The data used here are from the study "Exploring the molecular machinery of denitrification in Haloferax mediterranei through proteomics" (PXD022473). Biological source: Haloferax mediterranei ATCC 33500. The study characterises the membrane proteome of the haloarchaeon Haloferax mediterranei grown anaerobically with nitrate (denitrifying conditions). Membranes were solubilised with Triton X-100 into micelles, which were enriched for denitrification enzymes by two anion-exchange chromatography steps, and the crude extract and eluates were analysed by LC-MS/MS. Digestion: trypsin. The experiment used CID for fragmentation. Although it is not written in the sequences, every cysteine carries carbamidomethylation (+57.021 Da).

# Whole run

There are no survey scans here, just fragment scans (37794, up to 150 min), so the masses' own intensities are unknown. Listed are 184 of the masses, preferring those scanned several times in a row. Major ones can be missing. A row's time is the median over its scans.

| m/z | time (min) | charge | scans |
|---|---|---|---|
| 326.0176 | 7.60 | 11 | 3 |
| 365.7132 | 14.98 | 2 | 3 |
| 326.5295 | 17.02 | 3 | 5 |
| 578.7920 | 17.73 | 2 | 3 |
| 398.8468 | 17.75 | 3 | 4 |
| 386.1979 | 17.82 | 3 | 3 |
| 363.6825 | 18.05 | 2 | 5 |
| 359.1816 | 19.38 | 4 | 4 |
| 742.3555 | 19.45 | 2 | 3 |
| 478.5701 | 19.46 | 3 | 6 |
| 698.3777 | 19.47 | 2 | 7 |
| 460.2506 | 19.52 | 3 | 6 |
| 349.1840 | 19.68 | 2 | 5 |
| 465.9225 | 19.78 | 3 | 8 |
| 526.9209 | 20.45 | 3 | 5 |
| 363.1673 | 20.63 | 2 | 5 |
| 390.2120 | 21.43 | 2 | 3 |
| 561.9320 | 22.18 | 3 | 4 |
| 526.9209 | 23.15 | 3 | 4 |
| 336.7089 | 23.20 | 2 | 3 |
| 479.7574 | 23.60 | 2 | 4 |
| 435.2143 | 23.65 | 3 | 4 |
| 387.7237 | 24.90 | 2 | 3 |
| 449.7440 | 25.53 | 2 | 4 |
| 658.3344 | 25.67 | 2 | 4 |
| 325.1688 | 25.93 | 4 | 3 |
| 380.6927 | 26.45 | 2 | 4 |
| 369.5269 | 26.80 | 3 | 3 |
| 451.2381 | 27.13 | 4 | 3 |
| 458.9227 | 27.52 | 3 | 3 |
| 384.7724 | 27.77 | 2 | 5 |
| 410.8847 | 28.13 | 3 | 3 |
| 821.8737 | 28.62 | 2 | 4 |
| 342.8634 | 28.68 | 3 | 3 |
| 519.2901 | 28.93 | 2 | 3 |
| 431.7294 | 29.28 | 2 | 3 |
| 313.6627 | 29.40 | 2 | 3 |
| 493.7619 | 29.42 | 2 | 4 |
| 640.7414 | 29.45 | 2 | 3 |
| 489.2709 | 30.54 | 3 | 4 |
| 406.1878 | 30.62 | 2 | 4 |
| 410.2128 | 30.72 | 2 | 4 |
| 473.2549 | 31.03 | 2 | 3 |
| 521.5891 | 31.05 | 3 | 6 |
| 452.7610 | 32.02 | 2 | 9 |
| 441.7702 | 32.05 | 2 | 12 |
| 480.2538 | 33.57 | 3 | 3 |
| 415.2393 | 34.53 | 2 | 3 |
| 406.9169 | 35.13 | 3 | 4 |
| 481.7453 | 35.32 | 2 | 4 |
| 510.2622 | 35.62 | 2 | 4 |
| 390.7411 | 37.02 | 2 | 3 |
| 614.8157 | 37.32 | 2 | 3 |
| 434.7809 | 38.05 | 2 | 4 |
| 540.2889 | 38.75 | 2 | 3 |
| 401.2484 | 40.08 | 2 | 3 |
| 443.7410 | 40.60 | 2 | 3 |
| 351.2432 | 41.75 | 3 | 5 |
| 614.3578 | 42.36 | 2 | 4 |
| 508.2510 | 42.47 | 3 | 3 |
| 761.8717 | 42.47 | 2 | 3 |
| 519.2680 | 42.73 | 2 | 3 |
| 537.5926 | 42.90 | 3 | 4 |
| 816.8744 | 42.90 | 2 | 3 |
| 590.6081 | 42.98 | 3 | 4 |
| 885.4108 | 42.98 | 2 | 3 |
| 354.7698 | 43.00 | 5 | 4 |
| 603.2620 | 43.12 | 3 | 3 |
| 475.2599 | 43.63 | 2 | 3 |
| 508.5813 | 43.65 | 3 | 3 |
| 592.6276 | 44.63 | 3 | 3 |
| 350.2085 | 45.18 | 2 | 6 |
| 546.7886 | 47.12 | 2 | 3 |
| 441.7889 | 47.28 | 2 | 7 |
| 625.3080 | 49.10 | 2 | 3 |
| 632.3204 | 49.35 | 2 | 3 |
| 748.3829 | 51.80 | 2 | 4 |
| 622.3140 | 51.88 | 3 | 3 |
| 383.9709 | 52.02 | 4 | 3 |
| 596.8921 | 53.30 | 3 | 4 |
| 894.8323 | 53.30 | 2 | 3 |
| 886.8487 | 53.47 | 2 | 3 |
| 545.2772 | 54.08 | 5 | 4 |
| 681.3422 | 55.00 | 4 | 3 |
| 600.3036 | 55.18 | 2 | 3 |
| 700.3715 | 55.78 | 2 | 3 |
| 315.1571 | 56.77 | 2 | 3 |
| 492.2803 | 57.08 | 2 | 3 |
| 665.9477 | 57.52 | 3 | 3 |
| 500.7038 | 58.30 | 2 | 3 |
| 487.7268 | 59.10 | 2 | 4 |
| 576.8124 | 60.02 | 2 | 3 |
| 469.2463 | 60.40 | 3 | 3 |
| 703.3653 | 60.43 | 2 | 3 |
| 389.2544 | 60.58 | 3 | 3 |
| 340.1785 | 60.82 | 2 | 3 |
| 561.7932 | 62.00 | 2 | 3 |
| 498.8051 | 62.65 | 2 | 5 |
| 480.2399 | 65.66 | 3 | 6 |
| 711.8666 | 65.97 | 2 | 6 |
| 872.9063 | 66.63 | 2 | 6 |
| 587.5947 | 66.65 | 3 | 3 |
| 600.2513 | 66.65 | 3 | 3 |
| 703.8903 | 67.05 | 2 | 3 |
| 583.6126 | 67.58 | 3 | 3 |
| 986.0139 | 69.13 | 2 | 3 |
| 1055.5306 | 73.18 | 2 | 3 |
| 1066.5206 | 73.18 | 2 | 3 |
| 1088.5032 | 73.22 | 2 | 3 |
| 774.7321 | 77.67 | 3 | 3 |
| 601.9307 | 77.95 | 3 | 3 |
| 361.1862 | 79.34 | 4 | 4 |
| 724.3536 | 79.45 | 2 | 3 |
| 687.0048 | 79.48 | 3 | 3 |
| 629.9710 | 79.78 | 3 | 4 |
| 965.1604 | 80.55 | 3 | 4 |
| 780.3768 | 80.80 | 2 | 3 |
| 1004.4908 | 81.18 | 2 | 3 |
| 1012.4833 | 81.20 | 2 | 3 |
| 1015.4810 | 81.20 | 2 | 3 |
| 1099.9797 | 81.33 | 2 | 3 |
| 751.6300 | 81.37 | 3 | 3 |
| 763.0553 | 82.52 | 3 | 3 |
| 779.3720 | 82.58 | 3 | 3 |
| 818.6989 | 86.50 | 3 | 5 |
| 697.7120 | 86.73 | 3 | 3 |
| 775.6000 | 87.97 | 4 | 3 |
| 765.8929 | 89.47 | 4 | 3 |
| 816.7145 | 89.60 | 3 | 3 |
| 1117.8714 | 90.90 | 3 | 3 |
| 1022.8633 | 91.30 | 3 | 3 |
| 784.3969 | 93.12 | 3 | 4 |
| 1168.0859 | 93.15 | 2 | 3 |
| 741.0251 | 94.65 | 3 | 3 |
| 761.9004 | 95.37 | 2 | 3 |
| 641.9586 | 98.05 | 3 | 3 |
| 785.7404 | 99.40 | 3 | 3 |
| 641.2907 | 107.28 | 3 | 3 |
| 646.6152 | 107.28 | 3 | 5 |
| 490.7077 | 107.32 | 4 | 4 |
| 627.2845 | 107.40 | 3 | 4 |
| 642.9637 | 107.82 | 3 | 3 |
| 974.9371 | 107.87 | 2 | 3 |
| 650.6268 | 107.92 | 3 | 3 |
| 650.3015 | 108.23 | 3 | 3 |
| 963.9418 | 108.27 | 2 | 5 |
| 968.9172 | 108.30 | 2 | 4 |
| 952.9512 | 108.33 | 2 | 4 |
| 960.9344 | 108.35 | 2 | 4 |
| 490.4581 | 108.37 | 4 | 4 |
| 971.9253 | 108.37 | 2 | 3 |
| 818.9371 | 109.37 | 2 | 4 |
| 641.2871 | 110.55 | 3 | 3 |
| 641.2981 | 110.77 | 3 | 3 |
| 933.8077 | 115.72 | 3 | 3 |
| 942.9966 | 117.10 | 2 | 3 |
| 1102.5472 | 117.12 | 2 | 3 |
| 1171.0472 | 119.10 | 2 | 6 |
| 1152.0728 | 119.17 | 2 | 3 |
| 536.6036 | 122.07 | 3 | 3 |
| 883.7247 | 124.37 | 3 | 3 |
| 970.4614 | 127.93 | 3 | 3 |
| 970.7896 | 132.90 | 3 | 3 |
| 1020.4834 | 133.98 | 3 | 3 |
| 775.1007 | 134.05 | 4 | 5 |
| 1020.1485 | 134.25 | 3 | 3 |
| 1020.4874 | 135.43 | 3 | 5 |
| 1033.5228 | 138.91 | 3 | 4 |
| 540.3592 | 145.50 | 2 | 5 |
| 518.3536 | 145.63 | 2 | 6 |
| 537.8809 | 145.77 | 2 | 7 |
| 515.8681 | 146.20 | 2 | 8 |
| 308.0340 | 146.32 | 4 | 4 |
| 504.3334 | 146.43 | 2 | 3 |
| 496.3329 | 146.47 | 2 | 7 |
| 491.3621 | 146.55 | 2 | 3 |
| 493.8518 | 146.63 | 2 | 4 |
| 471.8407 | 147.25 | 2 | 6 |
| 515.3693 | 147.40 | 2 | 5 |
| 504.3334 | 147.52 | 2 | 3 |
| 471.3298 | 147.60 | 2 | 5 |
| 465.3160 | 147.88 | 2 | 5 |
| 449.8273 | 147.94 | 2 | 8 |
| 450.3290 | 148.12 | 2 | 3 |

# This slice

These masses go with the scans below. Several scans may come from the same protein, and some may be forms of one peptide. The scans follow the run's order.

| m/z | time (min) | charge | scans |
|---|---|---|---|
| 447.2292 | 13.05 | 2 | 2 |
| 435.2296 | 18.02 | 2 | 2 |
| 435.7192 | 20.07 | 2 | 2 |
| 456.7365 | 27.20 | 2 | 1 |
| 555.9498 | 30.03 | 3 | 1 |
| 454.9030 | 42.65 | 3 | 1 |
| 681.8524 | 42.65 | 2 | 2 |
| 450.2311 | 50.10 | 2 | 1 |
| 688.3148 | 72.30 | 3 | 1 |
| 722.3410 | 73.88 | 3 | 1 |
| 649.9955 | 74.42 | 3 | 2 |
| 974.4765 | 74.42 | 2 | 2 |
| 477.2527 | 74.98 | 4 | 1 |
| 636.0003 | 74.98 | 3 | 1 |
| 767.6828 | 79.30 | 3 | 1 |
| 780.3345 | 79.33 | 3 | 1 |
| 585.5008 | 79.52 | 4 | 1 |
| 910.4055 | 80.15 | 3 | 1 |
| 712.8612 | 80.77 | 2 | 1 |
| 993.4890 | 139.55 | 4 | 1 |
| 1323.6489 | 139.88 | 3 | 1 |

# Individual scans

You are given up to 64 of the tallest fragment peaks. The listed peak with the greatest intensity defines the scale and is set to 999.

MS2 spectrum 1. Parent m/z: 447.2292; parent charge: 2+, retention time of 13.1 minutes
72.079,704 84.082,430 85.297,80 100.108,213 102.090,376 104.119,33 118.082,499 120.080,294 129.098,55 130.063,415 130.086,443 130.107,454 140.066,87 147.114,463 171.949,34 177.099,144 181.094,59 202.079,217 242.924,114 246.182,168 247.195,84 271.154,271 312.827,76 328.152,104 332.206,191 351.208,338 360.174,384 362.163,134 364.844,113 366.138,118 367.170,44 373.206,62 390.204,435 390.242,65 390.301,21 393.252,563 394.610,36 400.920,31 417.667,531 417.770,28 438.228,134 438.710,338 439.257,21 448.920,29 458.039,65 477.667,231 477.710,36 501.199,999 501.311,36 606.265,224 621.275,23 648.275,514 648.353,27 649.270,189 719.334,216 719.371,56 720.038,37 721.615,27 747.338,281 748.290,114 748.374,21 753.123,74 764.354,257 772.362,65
Best hit: NDRDFVK (prob. 65%); else another sequence or form (prob. 35%)
Peak labels:
72.079	Imm-V
84.082	Imm-K-17
120.080	Imm-F
130.086	y1-17
147.114	y1
202.079	a2
246.182	y2
390.204	y6^2+
393.252	y3
438.228	parent-18^2+
438.710	parent-17^2+
501.199	b4
648.275	b5
747.338	b6

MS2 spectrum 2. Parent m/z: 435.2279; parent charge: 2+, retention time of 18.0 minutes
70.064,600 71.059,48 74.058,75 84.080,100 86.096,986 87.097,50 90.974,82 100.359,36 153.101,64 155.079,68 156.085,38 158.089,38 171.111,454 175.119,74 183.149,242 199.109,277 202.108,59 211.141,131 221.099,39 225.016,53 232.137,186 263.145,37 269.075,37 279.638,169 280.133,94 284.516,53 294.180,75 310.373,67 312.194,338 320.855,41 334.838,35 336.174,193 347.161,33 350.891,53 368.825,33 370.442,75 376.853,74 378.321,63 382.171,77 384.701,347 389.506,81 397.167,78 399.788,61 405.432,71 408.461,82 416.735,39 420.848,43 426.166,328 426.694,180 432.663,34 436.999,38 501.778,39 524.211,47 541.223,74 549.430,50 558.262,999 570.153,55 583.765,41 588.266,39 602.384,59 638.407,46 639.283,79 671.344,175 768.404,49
Best hit: TPLPNDGR (prob. 99%)
Peak labels:
70.064	Imm-P
86.096	Imm-L/I
158.089	y1-17
171.111	a2
175.119	y1
199.109	b2
232.137	y2
279.638	y5^2+
294.180	b3-18
312.194	b3
336.174	y6^2+
347.161	y3
384.701	y7^2+
558.262	y5
671.344	y6
768.404	y7

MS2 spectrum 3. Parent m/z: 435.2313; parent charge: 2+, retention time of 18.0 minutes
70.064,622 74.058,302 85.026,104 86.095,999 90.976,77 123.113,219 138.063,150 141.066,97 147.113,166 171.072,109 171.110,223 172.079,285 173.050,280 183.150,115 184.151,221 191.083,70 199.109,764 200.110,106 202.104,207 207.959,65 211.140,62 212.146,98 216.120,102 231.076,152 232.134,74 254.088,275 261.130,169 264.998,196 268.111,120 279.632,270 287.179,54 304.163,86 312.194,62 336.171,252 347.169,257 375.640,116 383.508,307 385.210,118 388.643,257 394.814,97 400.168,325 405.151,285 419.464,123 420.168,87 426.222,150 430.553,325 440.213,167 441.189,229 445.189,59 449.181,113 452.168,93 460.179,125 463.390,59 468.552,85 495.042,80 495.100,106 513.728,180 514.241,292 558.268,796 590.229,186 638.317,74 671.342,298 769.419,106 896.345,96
Same precursor as scan 2 and at about the same time. Recurring here: scan 2's b2, b3, y3, y5, y5^2+, y6 and y6^2+.
Best hit: TPLPNDGR (prob. 90%)
Peak labels:
70.064	Imm-P
86.095	Imm-L/I
171.110	a2
199.109	b2
200.110	b2 M+1
279.632	y5^2+
312.194	b3
336.171	y6^2+
347.169	y3
426.222	parent-18^2+
440.213	internal-LPND
558.268	y5
638.317	b6
671.342	y6

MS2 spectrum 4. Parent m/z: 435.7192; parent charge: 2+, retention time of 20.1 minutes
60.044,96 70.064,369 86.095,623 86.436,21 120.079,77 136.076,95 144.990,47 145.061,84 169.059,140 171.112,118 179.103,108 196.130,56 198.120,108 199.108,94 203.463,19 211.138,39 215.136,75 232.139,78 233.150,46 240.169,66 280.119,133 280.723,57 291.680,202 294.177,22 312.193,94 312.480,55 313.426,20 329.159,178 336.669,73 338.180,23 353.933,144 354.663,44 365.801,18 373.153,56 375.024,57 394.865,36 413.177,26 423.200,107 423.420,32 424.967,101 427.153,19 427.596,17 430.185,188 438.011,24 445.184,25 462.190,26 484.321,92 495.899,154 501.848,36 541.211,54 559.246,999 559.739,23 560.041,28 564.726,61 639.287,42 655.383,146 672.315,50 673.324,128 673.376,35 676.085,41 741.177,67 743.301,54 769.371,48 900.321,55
Relative to scan 3, this peptide measures about 0.98 Da heavier. The peaks in common include that scan's b2 and b3. Moved by the same mass: that scan's b6 to 639.287, y5 to 559.246.
Best hit: TPLPN(deam)DGR (prob. 90%)
Peak labels:
70.064	Imm-P
86.095	Imm-L/I
171.112	a2
199.108	b2
232.139	y2
294.177	b3-18
312.193	b3
329.159	y3-18
336.669	y6^2+
462.190	y4
559.246	y5
639.287	b6
769.371	y7

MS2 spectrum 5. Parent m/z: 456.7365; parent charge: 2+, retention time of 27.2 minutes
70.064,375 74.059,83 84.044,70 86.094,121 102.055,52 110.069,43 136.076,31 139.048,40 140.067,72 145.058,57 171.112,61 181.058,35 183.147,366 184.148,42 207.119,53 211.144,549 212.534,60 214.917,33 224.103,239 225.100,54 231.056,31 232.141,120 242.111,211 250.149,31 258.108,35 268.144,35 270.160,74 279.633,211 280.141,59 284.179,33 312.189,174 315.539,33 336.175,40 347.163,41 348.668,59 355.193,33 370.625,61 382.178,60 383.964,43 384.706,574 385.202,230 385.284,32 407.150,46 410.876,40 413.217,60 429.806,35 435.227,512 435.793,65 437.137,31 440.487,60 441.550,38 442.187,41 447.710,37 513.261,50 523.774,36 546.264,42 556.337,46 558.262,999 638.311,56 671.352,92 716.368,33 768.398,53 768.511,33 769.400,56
Compared with scan 3, this peptide measures about 43.01 Da heavier. Recurring here: that scan's y3, y5, y5^2+, y6 and y6^2+.
Best hit: (carb)-TPLPNDGR (prob. 80%); else another sequence or form (prob. 20%)
Peak labels:
70.064	Imm-P
74.059	Imm-T
86.094	Imm-L/I
145.058	b1
183.147	internal-PL-28
211.144	internal-PL
224.103	b2-18
232.141	y2
242.111	b2
279.633	y5^2+
336.175	y6^2+
347.163	y3
355.193	b3
384.706	y7^2+
558.262	y5
671.352	y6
768.398	y7

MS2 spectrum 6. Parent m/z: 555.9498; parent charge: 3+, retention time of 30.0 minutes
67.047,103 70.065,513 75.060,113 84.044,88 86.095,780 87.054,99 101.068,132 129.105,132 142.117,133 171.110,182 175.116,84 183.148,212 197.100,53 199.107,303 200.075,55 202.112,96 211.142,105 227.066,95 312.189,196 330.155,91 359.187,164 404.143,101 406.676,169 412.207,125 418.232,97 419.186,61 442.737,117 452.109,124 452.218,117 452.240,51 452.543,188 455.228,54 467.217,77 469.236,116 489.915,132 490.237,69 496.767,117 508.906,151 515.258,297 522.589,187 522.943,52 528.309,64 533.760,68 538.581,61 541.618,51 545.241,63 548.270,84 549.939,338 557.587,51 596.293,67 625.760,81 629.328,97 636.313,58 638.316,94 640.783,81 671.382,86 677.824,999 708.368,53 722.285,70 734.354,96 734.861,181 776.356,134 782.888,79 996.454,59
Best hit: TPLPNDGRDINNPDK (prob. 45%); else another sequence or form (prob. 55%)
Peak labels:
70.065	Imm-P
86.095	Imm-L/I
87.054	Imm-N
171.110	a2
183.148	internal-PL-28
199.107	b2
211.142	internal-PL
312.189	b3
359.187	y3
452.218	y12^3+
455.228	y4-18
549.939	parent-18^3+
638.316	b6
677.824	y12^2+
734.354	y13^2+
782.888	y14^2+

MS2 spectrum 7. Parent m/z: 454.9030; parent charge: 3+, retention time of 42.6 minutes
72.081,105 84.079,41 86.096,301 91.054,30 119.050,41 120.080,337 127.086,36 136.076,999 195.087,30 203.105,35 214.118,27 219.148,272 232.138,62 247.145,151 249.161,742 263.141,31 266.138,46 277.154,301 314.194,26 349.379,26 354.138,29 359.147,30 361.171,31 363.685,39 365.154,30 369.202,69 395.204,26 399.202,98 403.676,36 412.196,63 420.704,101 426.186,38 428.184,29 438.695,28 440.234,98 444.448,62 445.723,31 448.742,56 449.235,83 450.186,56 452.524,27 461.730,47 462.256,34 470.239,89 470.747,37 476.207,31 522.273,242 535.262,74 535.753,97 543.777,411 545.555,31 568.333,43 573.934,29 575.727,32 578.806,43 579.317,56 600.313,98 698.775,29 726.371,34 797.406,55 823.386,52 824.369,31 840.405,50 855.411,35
Best hit: YLFVNDK(carb)AHGR (prob. 50%); else another sequence or form (prob. 50%)
Peak labels:
72.081	Imm-V
86.096	Imm-L/I
120.080	Imm-F
136.076	Imm-Y
195.087	internal-HG
214.118	internal-VN
219.148	internal-FV-28
232.138	y2
247.145	internal-FV
249.161	a2
277.154	b2
363.685	y6^2+
369.202	y3
412.196	y7-17^2+
420.704	y7^2+
440.234	y4
449.235	parent-17^3+
461.730	y8-17^2+
470.239	y8^2+
535.262	y9-17^2+
543.777	y9^2+
600.313	y10^2+
726.371	y6
823.386	y7-17
840.405	y7

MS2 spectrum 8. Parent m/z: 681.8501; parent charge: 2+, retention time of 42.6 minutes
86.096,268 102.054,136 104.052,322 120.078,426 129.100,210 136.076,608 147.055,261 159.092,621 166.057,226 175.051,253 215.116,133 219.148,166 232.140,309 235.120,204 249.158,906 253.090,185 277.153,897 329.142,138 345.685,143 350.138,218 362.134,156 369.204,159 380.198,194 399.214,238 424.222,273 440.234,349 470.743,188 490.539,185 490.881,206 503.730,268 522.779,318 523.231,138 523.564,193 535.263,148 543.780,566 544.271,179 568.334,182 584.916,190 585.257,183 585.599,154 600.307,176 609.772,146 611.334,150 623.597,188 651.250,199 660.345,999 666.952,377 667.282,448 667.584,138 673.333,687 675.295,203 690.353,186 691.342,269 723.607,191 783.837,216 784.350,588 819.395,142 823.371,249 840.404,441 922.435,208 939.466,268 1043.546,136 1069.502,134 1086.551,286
Best hit: YLFVNDK(carb)AHGR (prob. 85%); else another sequence or form (prob. 15%)
Peak labels:
86.096	Imm-L/I
120.078	Imm-F
136.076	Imm-Y
215.116	y2-17
232.140	y2
249.158	a2
277.153	b2
329.142	internal-VND
424.222	b3
440.234	y4
535.263	y9-17^2+
543.780	y9^2+
600.307	y10^2+
611.334	y5
673.333	parent-17^2+
823.371	y7-17
840.404	y7
922.435	y8-17
939.466	y8
1069.502	y9-17
1086.551	y9

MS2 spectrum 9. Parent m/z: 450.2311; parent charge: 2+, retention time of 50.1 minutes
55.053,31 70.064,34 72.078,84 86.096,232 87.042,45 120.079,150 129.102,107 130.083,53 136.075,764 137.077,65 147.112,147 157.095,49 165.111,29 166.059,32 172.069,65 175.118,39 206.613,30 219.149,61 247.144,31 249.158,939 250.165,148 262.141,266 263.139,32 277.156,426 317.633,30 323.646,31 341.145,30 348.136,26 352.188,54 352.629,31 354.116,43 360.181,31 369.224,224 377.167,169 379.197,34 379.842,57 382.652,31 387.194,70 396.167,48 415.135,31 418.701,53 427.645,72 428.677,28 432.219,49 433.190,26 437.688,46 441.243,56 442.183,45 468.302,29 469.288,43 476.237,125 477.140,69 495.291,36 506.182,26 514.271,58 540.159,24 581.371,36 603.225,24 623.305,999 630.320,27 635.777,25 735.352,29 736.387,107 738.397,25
Relative to scan 8, this peptide measures about 463.24 Da lighter. Shared peaks include scan 8's b2. Moved by the same mass: that scan's y7 to 377.167 (y3 here), y8 to 476.237 (y4 here), y9 to 623.305 (y5 here).
Best hit: YLFVN(deam)DK (prob. 99%)
Peak labels:
86.096	Imm-L/I
120.079	Imm-F
129.102	y1-18
136.075	Imm-Y
137.077	Imm-Y M+1
147.112	y1
219.149	internal-FV-28
247.144	internal-FV
249.158	a2
262.141	y2
277.156	b2
360.181	y6-17^2+
377.167	y3
476.237	y4
623.305	y5
736.387	y6

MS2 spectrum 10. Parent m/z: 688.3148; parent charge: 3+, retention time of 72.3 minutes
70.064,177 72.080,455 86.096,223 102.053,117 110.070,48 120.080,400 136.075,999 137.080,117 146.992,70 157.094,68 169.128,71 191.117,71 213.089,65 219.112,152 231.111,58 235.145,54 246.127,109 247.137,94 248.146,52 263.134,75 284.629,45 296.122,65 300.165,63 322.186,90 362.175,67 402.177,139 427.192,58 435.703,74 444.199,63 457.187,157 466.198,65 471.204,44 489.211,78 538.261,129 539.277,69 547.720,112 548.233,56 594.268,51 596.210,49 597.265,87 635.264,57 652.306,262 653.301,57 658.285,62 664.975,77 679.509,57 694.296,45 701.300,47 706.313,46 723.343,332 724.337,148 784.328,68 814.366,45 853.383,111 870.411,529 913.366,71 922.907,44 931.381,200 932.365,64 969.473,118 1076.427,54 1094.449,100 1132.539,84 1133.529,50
Best hit: CIQSPDTEYVFANSEFR (prob. 99%)
Peak labels:
70.064	Imm-P
72.080	Imm-V
86.096	Imm-L/I
120.080	Imm-F
136.075	Imm-Y
137.080	Imm-Y M+1
191.117	internal-FA-28
219.112	internal-FA
246.127	a2
322.186	y2
362.175	y6^2+
402.177	b3
427.192	y7-17^2+
435.703	y7^2+
471.204	b4-18
489.211	b4
538.261	y4
652.306	y5
701.300	b6
706.313	y6-17
723.343	y6
784.328	b7-18
853.383	y7-17
870.411	y7
913.366	b8-18
931.381	b8
969.473	y8
1076.427	b9-18
1094.449	b9
1132.539	y9

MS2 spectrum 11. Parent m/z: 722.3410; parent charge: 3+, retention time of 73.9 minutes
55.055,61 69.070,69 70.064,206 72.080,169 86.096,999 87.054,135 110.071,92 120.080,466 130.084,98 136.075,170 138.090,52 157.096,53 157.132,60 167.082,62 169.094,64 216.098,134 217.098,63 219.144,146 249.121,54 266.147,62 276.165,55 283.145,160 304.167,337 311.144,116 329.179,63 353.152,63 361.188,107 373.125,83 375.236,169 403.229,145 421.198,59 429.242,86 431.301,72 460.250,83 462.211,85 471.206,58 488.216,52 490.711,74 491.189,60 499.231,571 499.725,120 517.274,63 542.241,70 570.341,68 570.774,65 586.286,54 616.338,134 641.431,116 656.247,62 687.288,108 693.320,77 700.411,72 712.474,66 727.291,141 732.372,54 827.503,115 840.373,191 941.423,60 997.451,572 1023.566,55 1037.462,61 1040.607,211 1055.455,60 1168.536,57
Best hit: YFETDAITNIPNVQSVHGC (prob. 99%)
Peak labels:
70.064	Imm-P
72.080	Imm-V
86.096	Imm-L/I
87.054	Imm-N
110.071	Imm-H
120.080	Imm-F
136.075	Imm-Y
216.098	internal-TN
283.145	a2
311.144	b2
329.179	internal-ITN
373.125	y3
490.711	y9-17^2+
499.231	y9^2+
656.247	b5
687.288	y6
727.291	b6
840.373	b7
941.423	b8
997.451	y9
1037.462	b9-18
1055.455	b9
1168.536	b10

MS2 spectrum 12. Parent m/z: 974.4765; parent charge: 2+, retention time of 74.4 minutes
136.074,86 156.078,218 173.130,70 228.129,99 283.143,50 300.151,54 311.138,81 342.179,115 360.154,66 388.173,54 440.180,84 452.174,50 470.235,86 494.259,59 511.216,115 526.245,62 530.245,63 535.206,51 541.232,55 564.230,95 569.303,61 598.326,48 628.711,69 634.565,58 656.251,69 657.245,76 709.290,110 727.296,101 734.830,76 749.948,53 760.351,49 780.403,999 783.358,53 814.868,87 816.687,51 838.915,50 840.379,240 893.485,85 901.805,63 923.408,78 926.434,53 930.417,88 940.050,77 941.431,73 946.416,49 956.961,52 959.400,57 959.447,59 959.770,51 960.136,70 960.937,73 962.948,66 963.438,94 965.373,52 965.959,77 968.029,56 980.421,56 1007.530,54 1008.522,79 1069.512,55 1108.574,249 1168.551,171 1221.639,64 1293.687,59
Relative to scan 11, this peptide measures about 217.06 Da lighter. Recurring here: scan 11's b2, b5, b6, b7, b8 and b10. Moved by the same mass: that scan's y6 to 470.235 (y4 here), y9 to 780.403 (y7 here).
Best hit: YFETDAITNIPNVQSVH (prob. 99%)
Peak labels:
136.074	Imm-Y
156.078	y1
283.143	a2
311.138	b2
342.179	y3
440.180	b3
470.235	y4
541.232	b4
569.303	y5
656.251	b5
709.290	b6-18
727.296	b6
780.403	y7
840.379	b7
893.485	y8
923.408	b8-18
941.431	b8
965.959	parent-17^2+
1007.530	y9
1108.574	y10
1168.551	b10
1221.639	y11

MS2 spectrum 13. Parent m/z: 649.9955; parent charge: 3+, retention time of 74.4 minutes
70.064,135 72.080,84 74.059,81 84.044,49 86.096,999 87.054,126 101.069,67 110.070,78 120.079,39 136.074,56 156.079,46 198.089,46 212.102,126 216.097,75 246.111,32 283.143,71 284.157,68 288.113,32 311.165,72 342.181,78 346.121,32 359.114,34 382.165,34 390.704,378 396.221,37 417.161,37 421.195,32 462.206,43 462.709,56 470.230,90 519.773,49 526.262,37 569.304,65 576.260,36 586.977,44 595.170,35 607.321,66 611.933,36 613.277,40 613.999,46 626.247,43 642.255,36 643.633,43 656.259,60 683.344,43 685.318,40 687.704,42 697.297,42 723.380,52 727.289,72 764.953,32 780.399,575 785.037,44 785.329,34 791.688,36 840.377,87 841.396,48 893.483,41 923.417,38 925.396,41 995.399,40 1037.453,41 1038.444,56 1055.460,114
Same neutral mass as scan 12, at another charge and at about the same time. Recurring here: scan 12's b6, b7, y1, y3, y4, y5, y7 and y8.
Best hit: YFETDAITNIPNVQSVH (prob. 90%)
Peak labels:
70.064	Imm-P
72.080	Imm-V
74.059	Imm-T
84.044	Imm-E-18
86.096	Imm-L/I
87.054	Imm-N
110.070	Imm-H
120.079	Imm-F
136.074	Imm-Y
156.079	y1
198.089	internal-TN-18
212.102	internal-PN
216.097	internal-TN
283.143	a2
342.181	y3
390.704	y7^2+
417.161	internal-ETDA
470.230	y4
526.262	internal-PNVQS
569.304	y5
656.259	b5
683.344	y6
727.289	b6
780.399	y7
840.377	b7
893.483	y8
923.417	b8-18
1037.453	b9-18
1038.444	b9-17
1055.460	b9

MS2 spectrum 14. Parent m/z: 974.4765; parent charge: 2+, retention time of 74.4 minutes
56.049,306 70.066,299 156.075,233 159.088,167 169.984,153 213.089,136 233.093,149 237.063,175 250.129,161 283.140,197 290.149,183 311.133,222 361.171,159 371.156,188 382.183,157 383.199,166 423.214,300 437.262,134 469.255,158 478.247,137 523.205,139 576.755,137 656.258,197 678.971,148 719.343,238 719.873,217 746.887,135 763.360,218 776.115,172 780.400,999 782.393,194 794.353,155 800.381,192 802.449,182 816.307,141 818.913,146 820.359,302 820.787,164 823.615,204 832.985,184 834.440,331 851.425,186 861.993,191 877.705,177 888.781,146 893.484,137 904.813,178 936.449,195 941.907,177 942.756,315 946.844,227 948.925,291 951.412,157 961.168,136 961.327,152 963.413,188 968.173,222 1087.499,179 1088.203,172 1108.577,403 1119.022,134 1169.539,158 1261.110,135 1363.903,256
The same precursor as scan 12 and at about the same time. Shared peaks include that scan's b5, y1, y7, y8 and y10.
Best hit: YFETDAITNIPNVQSVH (prob. 85%); else another sequence or form (prob. 15%)
Peak labels:
70.066	Imm-P
156.075	y1
283.140	a2
656.258	b5
780.400	y7
893.484	y8
1108.577	y10

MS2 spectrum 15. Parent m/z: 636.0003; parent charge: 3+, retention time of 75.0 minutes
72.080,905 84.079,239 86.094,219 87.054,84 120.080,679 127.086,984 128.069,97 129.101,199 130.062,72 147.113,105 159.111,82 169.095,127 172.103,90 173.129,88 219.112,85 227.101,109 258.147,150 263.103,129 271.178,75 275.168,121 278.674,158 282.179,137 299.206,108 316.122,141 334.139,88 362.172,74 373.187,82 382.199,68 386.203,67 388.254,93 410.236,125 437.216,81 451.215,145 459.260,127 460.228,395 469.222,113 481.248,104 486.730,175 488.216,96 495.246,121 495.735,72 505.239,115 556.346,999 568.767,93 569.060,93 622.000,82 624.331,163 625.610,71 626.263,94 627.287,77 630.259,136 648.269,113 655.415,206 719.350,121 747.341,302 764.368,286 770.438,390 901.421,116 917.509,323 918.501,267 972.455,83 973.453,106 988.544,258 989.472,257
Best hit: NDRDFVK(carb)AFDVPAIQK (prob. 90%)
Peak labels:
72.080	Imm-V
86.094	Imm-L/I
87.054	a1
120.080	Imm-F
129.101	y1-18
147.113	y1
169.095	internal-PA
219.112	internal-AF
258.147	y2-17
263.103	internal-DF
271.178	internal-VK(carb)
275.168	y2
278.674	y5^2+
282.179	internal-PAI
316.122	b5-17^2+
334.139	internal-AFD
362.172	internal-DFV
388.254	y3
410.236	internal-PAIQ
451.215	b7-17^2+
459.260	y8^2+
486.730	b8-17^2+
495.246	b8^2+
505.239	internal-K(carb)AFD
556.346	y5
568.767	b9^2+
630.259	b5-18
648.269	b5
655.415	y6
719.350	a6
747.341	b6
770.438	y7
901.421	b7-17
917.509	y8
972.455	b8-17
988.544	y9
989.472	b8

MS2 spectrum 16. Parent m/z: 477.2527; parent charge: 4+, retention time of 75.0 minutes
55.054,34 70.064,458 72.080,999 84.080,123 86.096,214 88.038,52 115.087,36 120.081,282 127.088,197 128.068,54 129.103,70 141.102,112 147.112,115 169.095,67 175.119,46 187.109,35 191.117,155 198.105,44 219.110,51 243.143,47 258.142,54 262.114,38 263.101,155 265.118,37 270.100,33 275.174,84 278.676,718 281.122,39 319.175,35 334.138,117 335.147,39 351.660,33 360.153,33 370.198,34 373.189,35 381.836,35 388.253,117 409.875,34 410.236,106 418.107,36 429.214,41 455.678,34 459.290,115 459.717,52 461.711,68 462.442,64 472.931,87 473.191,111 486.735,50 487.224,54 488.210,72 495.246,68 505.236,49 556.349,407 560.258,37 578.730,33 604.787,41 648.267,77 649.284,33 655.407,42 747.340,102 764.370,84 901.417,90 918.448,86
Same neutral mass as scan 15, in a different charge state and at about the same time. The peaks in common include that scan's b6, b8^2+, y1, y2, y3, y5, y5^2+ and y6.
Best hit: NDRDFVK(carb)AFDVPAIQK (prob. 90%)
Peak labels:
70.064	Imm-P
72.080	Imm-V
84.080	Imm-K-17
86.096	Imm-L/I
88.038	Imm-D
120.081	Imm-F
129.103	y1-18
147.112	y1
191.117	internal-AF-28
219.110	internal-AF
243.143	internal-K(carb)A
258.142	y2-17
263.101	internal-DF
275.174	y2
278.676	y5^2+
334.138	internal-AFD
388.253	y3
410.236	internal-PAIQ
459.290	y4
459.717	b7^2+
486.735	b8-17^2+
495.246	b8^2+
505.236	internal-K(carb)AFD
556.349	y5
560.258	b9-17^2+
648.267	b5
655.407	y6
747.340	b6
901.417	b7-17
918.448	b7

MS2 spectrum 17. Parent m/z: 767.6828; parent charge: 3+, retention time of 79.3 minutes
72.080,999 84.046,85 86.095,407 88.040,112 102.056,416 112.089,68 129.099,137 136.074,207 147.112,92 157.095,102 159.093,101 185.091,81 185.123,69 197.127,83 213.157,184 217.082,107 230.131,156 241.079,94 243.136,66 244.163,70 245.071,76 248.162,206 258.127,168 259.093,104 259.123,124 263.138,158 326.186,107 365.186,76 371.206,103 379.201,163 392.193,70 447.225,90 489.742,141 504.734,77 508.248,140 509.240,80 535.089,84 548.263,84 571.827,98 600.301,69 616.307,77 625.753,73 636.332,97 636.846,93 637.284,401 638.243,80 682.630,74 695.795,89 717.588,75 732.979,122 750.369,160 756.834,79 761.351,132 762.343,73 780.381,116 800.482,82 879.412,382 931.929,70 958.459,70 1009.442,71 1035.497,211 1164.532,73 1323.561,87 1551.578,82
Best hit: WAISSAYNDEEGVEIEEMTK (prob. 99%)
Peak labels:
72.080	Imm-V
86.095	Imm-L/I
88.040	Imm-D
102.056	Imm-E
136.074	Imm-Y
147.112	y1
157.095	internal-GV
159.093	Imm-W
230.131	a2
241.079	internal-EE-18
248.162	y2
258.127	b2
259.093	internal-EE
371.206	b3
379.201	y3
489.742	y8^2+
508.248	y4
509.240	y9-18^2+
616.307	b6
637.284	y5
695.795	y12-18^2+
750.369	y6
761.351	b7-18
879.412	y7
1035.497	y9
1164.532	y10
1323.561	b12

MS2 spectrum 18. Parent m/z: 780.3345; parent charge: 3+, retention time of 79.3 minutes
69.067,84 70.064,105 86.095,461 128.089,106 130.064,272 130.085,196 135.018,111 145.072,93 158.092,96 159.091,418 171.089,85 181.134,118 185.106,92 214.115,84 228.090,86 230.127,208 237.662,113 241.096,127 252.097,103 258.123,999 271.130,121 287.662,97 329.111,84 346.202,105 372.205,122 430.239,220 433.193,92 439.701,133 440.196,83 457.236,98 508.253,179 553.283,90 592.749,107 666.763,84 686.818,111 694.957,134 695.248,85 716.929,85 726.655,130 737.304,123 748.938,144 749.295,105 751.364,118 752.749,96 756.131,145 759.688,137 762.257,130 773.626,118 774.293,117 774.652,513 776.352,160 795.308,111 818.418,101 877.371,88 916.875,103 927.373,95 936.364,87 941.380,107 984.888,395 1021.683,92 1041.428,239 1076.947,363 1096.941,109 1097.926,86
Best hit: WAISSAYNDEEGVEIEEMTK and a potassium ion in place of a proton (+37.956 Da), position not fixed by the fragments (prob. 35%); else another sequence or form (prob. 65%)
Peak labels:
86.095	Imm-L/I
130.085	y1-17
159.091	Imm-W
230.127	a2
258.123	b2
774.652	parent-17^3+
941.380	y16^2+
984.888	y17^2+
1041.428	y18^2+
1076.947	y19^2+

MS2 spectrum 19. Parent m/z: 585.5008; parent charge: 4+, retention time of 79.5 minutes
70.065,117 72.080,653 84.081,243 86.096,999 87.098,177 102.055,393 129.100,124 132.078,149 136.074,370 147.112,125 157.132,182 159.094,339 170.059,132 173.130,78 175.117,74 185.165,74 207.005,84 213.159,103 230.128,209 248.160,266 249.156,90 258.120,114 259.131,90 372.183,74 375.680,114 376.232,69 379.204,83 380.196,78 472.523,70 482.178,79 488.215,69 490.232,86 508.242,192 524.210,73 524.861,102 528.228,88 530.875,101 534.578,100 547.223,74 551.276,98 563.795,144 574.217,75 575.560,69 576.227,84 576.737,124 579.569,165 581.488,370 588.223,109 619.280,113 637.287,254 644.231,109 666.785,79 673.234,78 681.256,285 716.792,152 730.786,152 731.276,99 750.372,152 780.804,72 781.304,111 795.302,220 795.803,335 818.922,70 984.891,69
Best hit: WAISSAYNDEEGVEIEEMTK with a potassium ion in place of a proton (+37.956 Da); the site is not settled (prob. 40%); else another sequence or form (prob. 60%)
Peak labels:
72.080	Imm-V
84.081	Imm-K-17
86.096	Imm-L/I
87.098	Imm-L/I M+1
102.055	Imm-E
136.074	Imm-Y
147.112	y1
159.094	Imm-W
230.128	a2
248.160	y2
258.120	b2
379.204	y3
490.232	y4-18
508.242	y4
619.280	y5-18
637.287	y5
750.372	y6
780.804	y13^2+
781.304	y13^2+ M+1
984.891	y17^2+

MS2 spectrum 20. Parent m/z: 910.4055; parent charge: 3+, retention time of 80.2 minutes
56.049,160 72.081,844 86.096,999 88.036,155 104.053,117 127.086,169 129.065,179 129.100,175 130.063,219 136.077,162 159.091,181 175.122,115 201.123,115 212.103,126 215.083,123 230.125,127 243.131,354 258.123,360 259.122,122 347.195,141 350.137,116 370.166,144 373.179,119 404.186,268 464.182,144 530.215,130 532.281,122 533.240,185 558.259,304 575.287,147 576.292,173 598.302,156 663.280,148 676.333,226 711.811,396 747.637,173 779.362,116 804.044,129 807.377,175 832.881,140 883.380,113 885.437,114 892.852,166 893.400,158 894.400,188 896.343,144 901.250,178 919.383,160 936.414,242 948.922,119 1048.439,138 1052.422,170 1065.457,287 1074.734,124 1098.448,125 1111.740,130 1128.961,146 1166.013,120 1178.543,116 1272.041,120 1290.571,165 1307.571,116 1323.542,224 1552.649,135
Relative to scan 17, this peptide measures about 428.17 Da heavier. Recurring here: scan 17's b2 and b12. Moved by the same mass: that scan's y1 to 575.287 (y4 here), y2 to 676.333 (y5 here), y3 to 807.377 (y6 here), y4 to 936.414 (y7 here), y5 to 1065.457 (y8 here).
Best hit: WAISSAYNDEEGVEIEEMTK(carb)NDR (prob. 90%)
Peak labels:
72.081	Imm-V
86.096	Imm-L/I
104.053	Imm-M
136.077	Imm-Y
159.091	Imm-W
201.123	internal-IS
230.125	a2
243.131	internal-EI
258.123	b2
404.186	y3
533.240	y8^2+
558.259	y4-17
575.287	y4
598.302	b6-18
676.333	y5
779.362	b7
807.377	y6
893.400	b8
919.383	y7-17
936.414	y7
1048.439	y8-17
1065.457	y8
1178.543	y9
1272.041	y22^2+
1290.571	y10-17
1307.571	y10
1323.542	b12

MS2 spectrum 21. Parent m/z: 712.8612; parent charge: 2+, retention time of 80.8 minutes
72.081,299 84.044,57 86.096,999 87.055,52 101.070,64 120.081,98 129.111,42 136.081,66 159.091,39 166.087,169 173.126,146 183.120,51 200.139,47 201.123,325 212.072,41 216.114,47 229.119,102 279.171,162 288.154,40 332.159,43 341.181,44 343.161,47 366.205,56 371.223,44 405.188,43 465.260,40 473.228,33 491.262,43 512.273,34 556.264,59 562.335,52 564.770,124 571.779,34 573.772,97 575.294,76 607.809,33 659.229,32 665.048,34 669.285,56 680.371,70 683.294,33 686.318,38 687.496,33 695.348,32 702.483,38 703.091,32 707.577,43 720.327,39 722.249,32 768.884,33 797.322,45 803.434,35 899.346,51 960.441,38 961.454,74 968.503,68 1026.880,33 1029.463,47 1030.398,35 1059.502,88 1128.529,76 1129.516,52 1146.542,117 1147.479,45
Best hit: DINNPDKYVSLF (prob. 99%)
Peak labels:
72.081	Imm-V
86.096	Imm-L/I
87.055	Imm-N
120.081	Imm-F
166.087	y1
201.123	a2
229.119	b2
279.171	y2
341.181	internal-PDK
343.161	b3
366.205	y3
564.770	b10-18^2+
573.772	b10^2+
669.285	b6
960.441	b8
968.503	y8
1059.502	b9
1128.529	b10-18
1129.516	b10-17
1146.542	b10

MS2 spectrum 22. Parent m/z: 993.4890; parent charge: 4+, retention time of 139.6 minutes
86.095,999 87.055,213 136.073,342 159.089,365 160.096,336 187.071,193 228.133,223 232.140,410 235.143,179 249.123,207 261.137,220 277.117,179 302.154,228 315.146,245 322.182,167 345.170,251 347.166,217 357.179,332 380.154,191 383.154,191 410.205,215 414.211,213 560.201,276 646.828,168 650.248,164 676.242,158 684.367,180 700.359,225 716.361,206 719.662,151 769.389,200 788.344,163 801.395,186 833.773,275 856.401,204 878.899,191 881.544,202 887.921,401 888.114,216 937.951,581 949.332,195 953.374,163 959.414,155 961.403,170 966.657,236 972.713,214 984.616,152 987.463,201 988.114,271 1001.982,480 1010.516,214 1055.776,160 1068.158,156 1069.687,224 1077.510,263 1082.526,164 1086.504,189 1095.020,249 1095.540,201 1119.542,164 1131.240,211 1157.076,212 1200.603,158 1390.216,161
Best hit: YVSLFTALDPDSMEVLWQVEVDGNLDILDTDKDGR selected as M+2 (prob. 30%); else YVSLFTALDPDSMEVLWQVEVDGN(deam)LDILDTDKDGR selected as M+1 (prob. 15%); else YVSLFTALDPDSMEVLWQ(deam)VEVDGNLDILDTDKDGR selected as M+1 (prob. 10%); else another sequence or form (prob. 45%)
A deamidated peptide is hard to tell from a heavier isotope of the unmodified one.
Peak labels (first sequence):
86.095	Imm-L/I
87.055	Imm-N
136.073	Imm-Y
159.089	Imm-W
232.140	y2
235.143	a2
347.166	y3
414.211	internal-WQV
560.201	internal-PDSME
716.361	y13^2+
788.344	y7-18
887.921	y16^2+
1010.516	b9
1200.603	y21^2+

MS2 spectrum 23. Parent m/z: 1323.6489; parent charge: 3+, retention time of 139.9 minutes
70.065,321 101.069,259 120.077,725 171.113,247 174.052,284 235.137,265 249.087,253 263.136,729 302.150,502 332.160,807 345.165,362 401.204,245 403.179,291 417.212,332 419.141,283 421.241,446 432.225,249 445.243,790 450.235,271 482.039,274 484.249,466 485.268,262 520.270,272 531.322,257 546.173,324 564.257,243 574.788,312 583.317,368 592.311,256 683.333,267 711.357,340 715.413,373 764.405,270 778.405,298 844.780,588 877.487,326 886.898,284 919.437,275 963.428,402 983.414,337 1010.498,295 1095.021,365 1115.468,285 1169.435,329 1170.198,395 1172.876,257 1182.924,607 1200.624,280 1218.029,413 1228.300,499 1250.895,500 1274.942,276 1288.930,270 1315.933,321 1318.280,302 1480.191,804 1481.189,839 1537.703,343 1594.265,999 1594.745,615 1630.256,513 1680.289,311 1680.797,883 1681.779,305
Best hit: YVSLFTALDPDSMEVLWQVEVDGNLDILDTDKDGR (prob. 60%); else another sequence or form (prob. 40%)
Peak labels:
70.065	Imm-P
101.069	Imm-Q
120.077	Imm-F
263.136	b2
332.160	b3-18
445.243	b4-18
592.311	b5-18
711.357	b6
764.405	b7-18
877.487	b8-18
919.437	y8
1010.498	b9
1480.191	y26^2+
1537.703	y27^2+
1594.265	y28^2+
1680.289	y30^2+
1680.797	y30^2+ M+1

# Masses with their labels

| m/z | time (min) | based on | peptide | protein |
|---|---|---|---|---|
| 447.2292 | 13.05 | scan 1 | NDRDFVK (uncertain) | nosZ, if the peptide is right |
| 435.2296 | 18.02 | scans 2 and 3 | TPLPNDGR | nosZ |
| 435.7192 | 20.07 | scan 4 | TPLPN(deam)DGR | nosZ |
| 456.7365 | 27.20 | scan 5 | (carb)-TPLPNDGR (uncertain) | nosZ, if the peptide is right |
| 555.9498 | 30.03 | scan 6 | TPLPNDGRDINNPDK (only a guess) | nosZ, if the peptide is right |
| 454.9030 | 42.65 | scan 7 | YLFVNDK(carb)AHGR (only a guess) | nosZ, if the peptide is right |
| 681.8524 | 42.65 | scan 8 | YLFVNDK(carb)AHGR | nosZ |
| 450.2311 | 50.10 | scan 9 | YLFVN(deam)DK | nosZ |
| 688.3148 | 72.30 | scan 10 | CIQSPDTEYVFANSEFR | nosZ |
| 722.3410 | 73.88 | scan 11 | YFETDAITNIPNVQSVHGC | nosZ |
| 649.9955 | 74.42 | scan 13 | YFETDAITNIPNVQSVH | nosZ |
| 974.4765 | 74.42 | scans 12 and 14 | YFETDAITNIPNVQSVH | nosZ |
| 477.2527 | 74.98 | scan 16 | NDRDFVK(carb)AFDVPAIQK | nosZ |
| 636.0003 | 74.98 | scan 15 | NDRDFVK(carb)AFDVPAIQK | nosZ |
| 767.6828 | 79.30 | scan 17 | WAISSAYNDEEGVEIEEMTK | nosZ |
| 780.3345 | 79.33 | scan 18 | WAISSAYNDEEGVEIEEMTK and a potassium ion in place of a proton (+37.956 Da), position not fixed by the fragments (only a guess) | nosZ, if the peptide is right |
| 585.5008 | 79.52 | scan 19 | WAISSAYNDEEGVEIEEMTK with a potassium ion in place of a proton (+37.956 Da) (unlocalised) (only a guess) | nosZ, if the peptide is right |
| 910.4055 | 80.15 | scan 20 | WAISSAYNDEEGVEIEEMTK(carb)NDR | nosZ |
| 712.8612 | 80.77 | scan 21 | DINNPDKYVSLF | nosZ |
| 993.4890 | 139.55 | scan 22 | YVSLFTALDPDSMEVLWQVEVDGNLDILDTDKDGR selected as M+2 (only a guess) | nosZ, if the peptide is right |
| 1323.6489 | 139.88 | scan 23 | YVSLFTALDPDSMEVLWQVEVDGNLDILDTDKDGR (uncertain) | nosZ, if the peptide is right |

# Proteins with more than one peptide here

- Scans 2, 3, 4, 8, 9, 10, 11, 12, 13, 14, 15, 16, 17, 20 and 21: 10 peptides of Nitrous-oxide reductase (nosZ, I3R9L6). These scans cover residues 183-193, 201-256 and 287-322 of its 670 residues. Scans 1, 5, 6, 7, 18, 19, 22 and 23 may belong here too.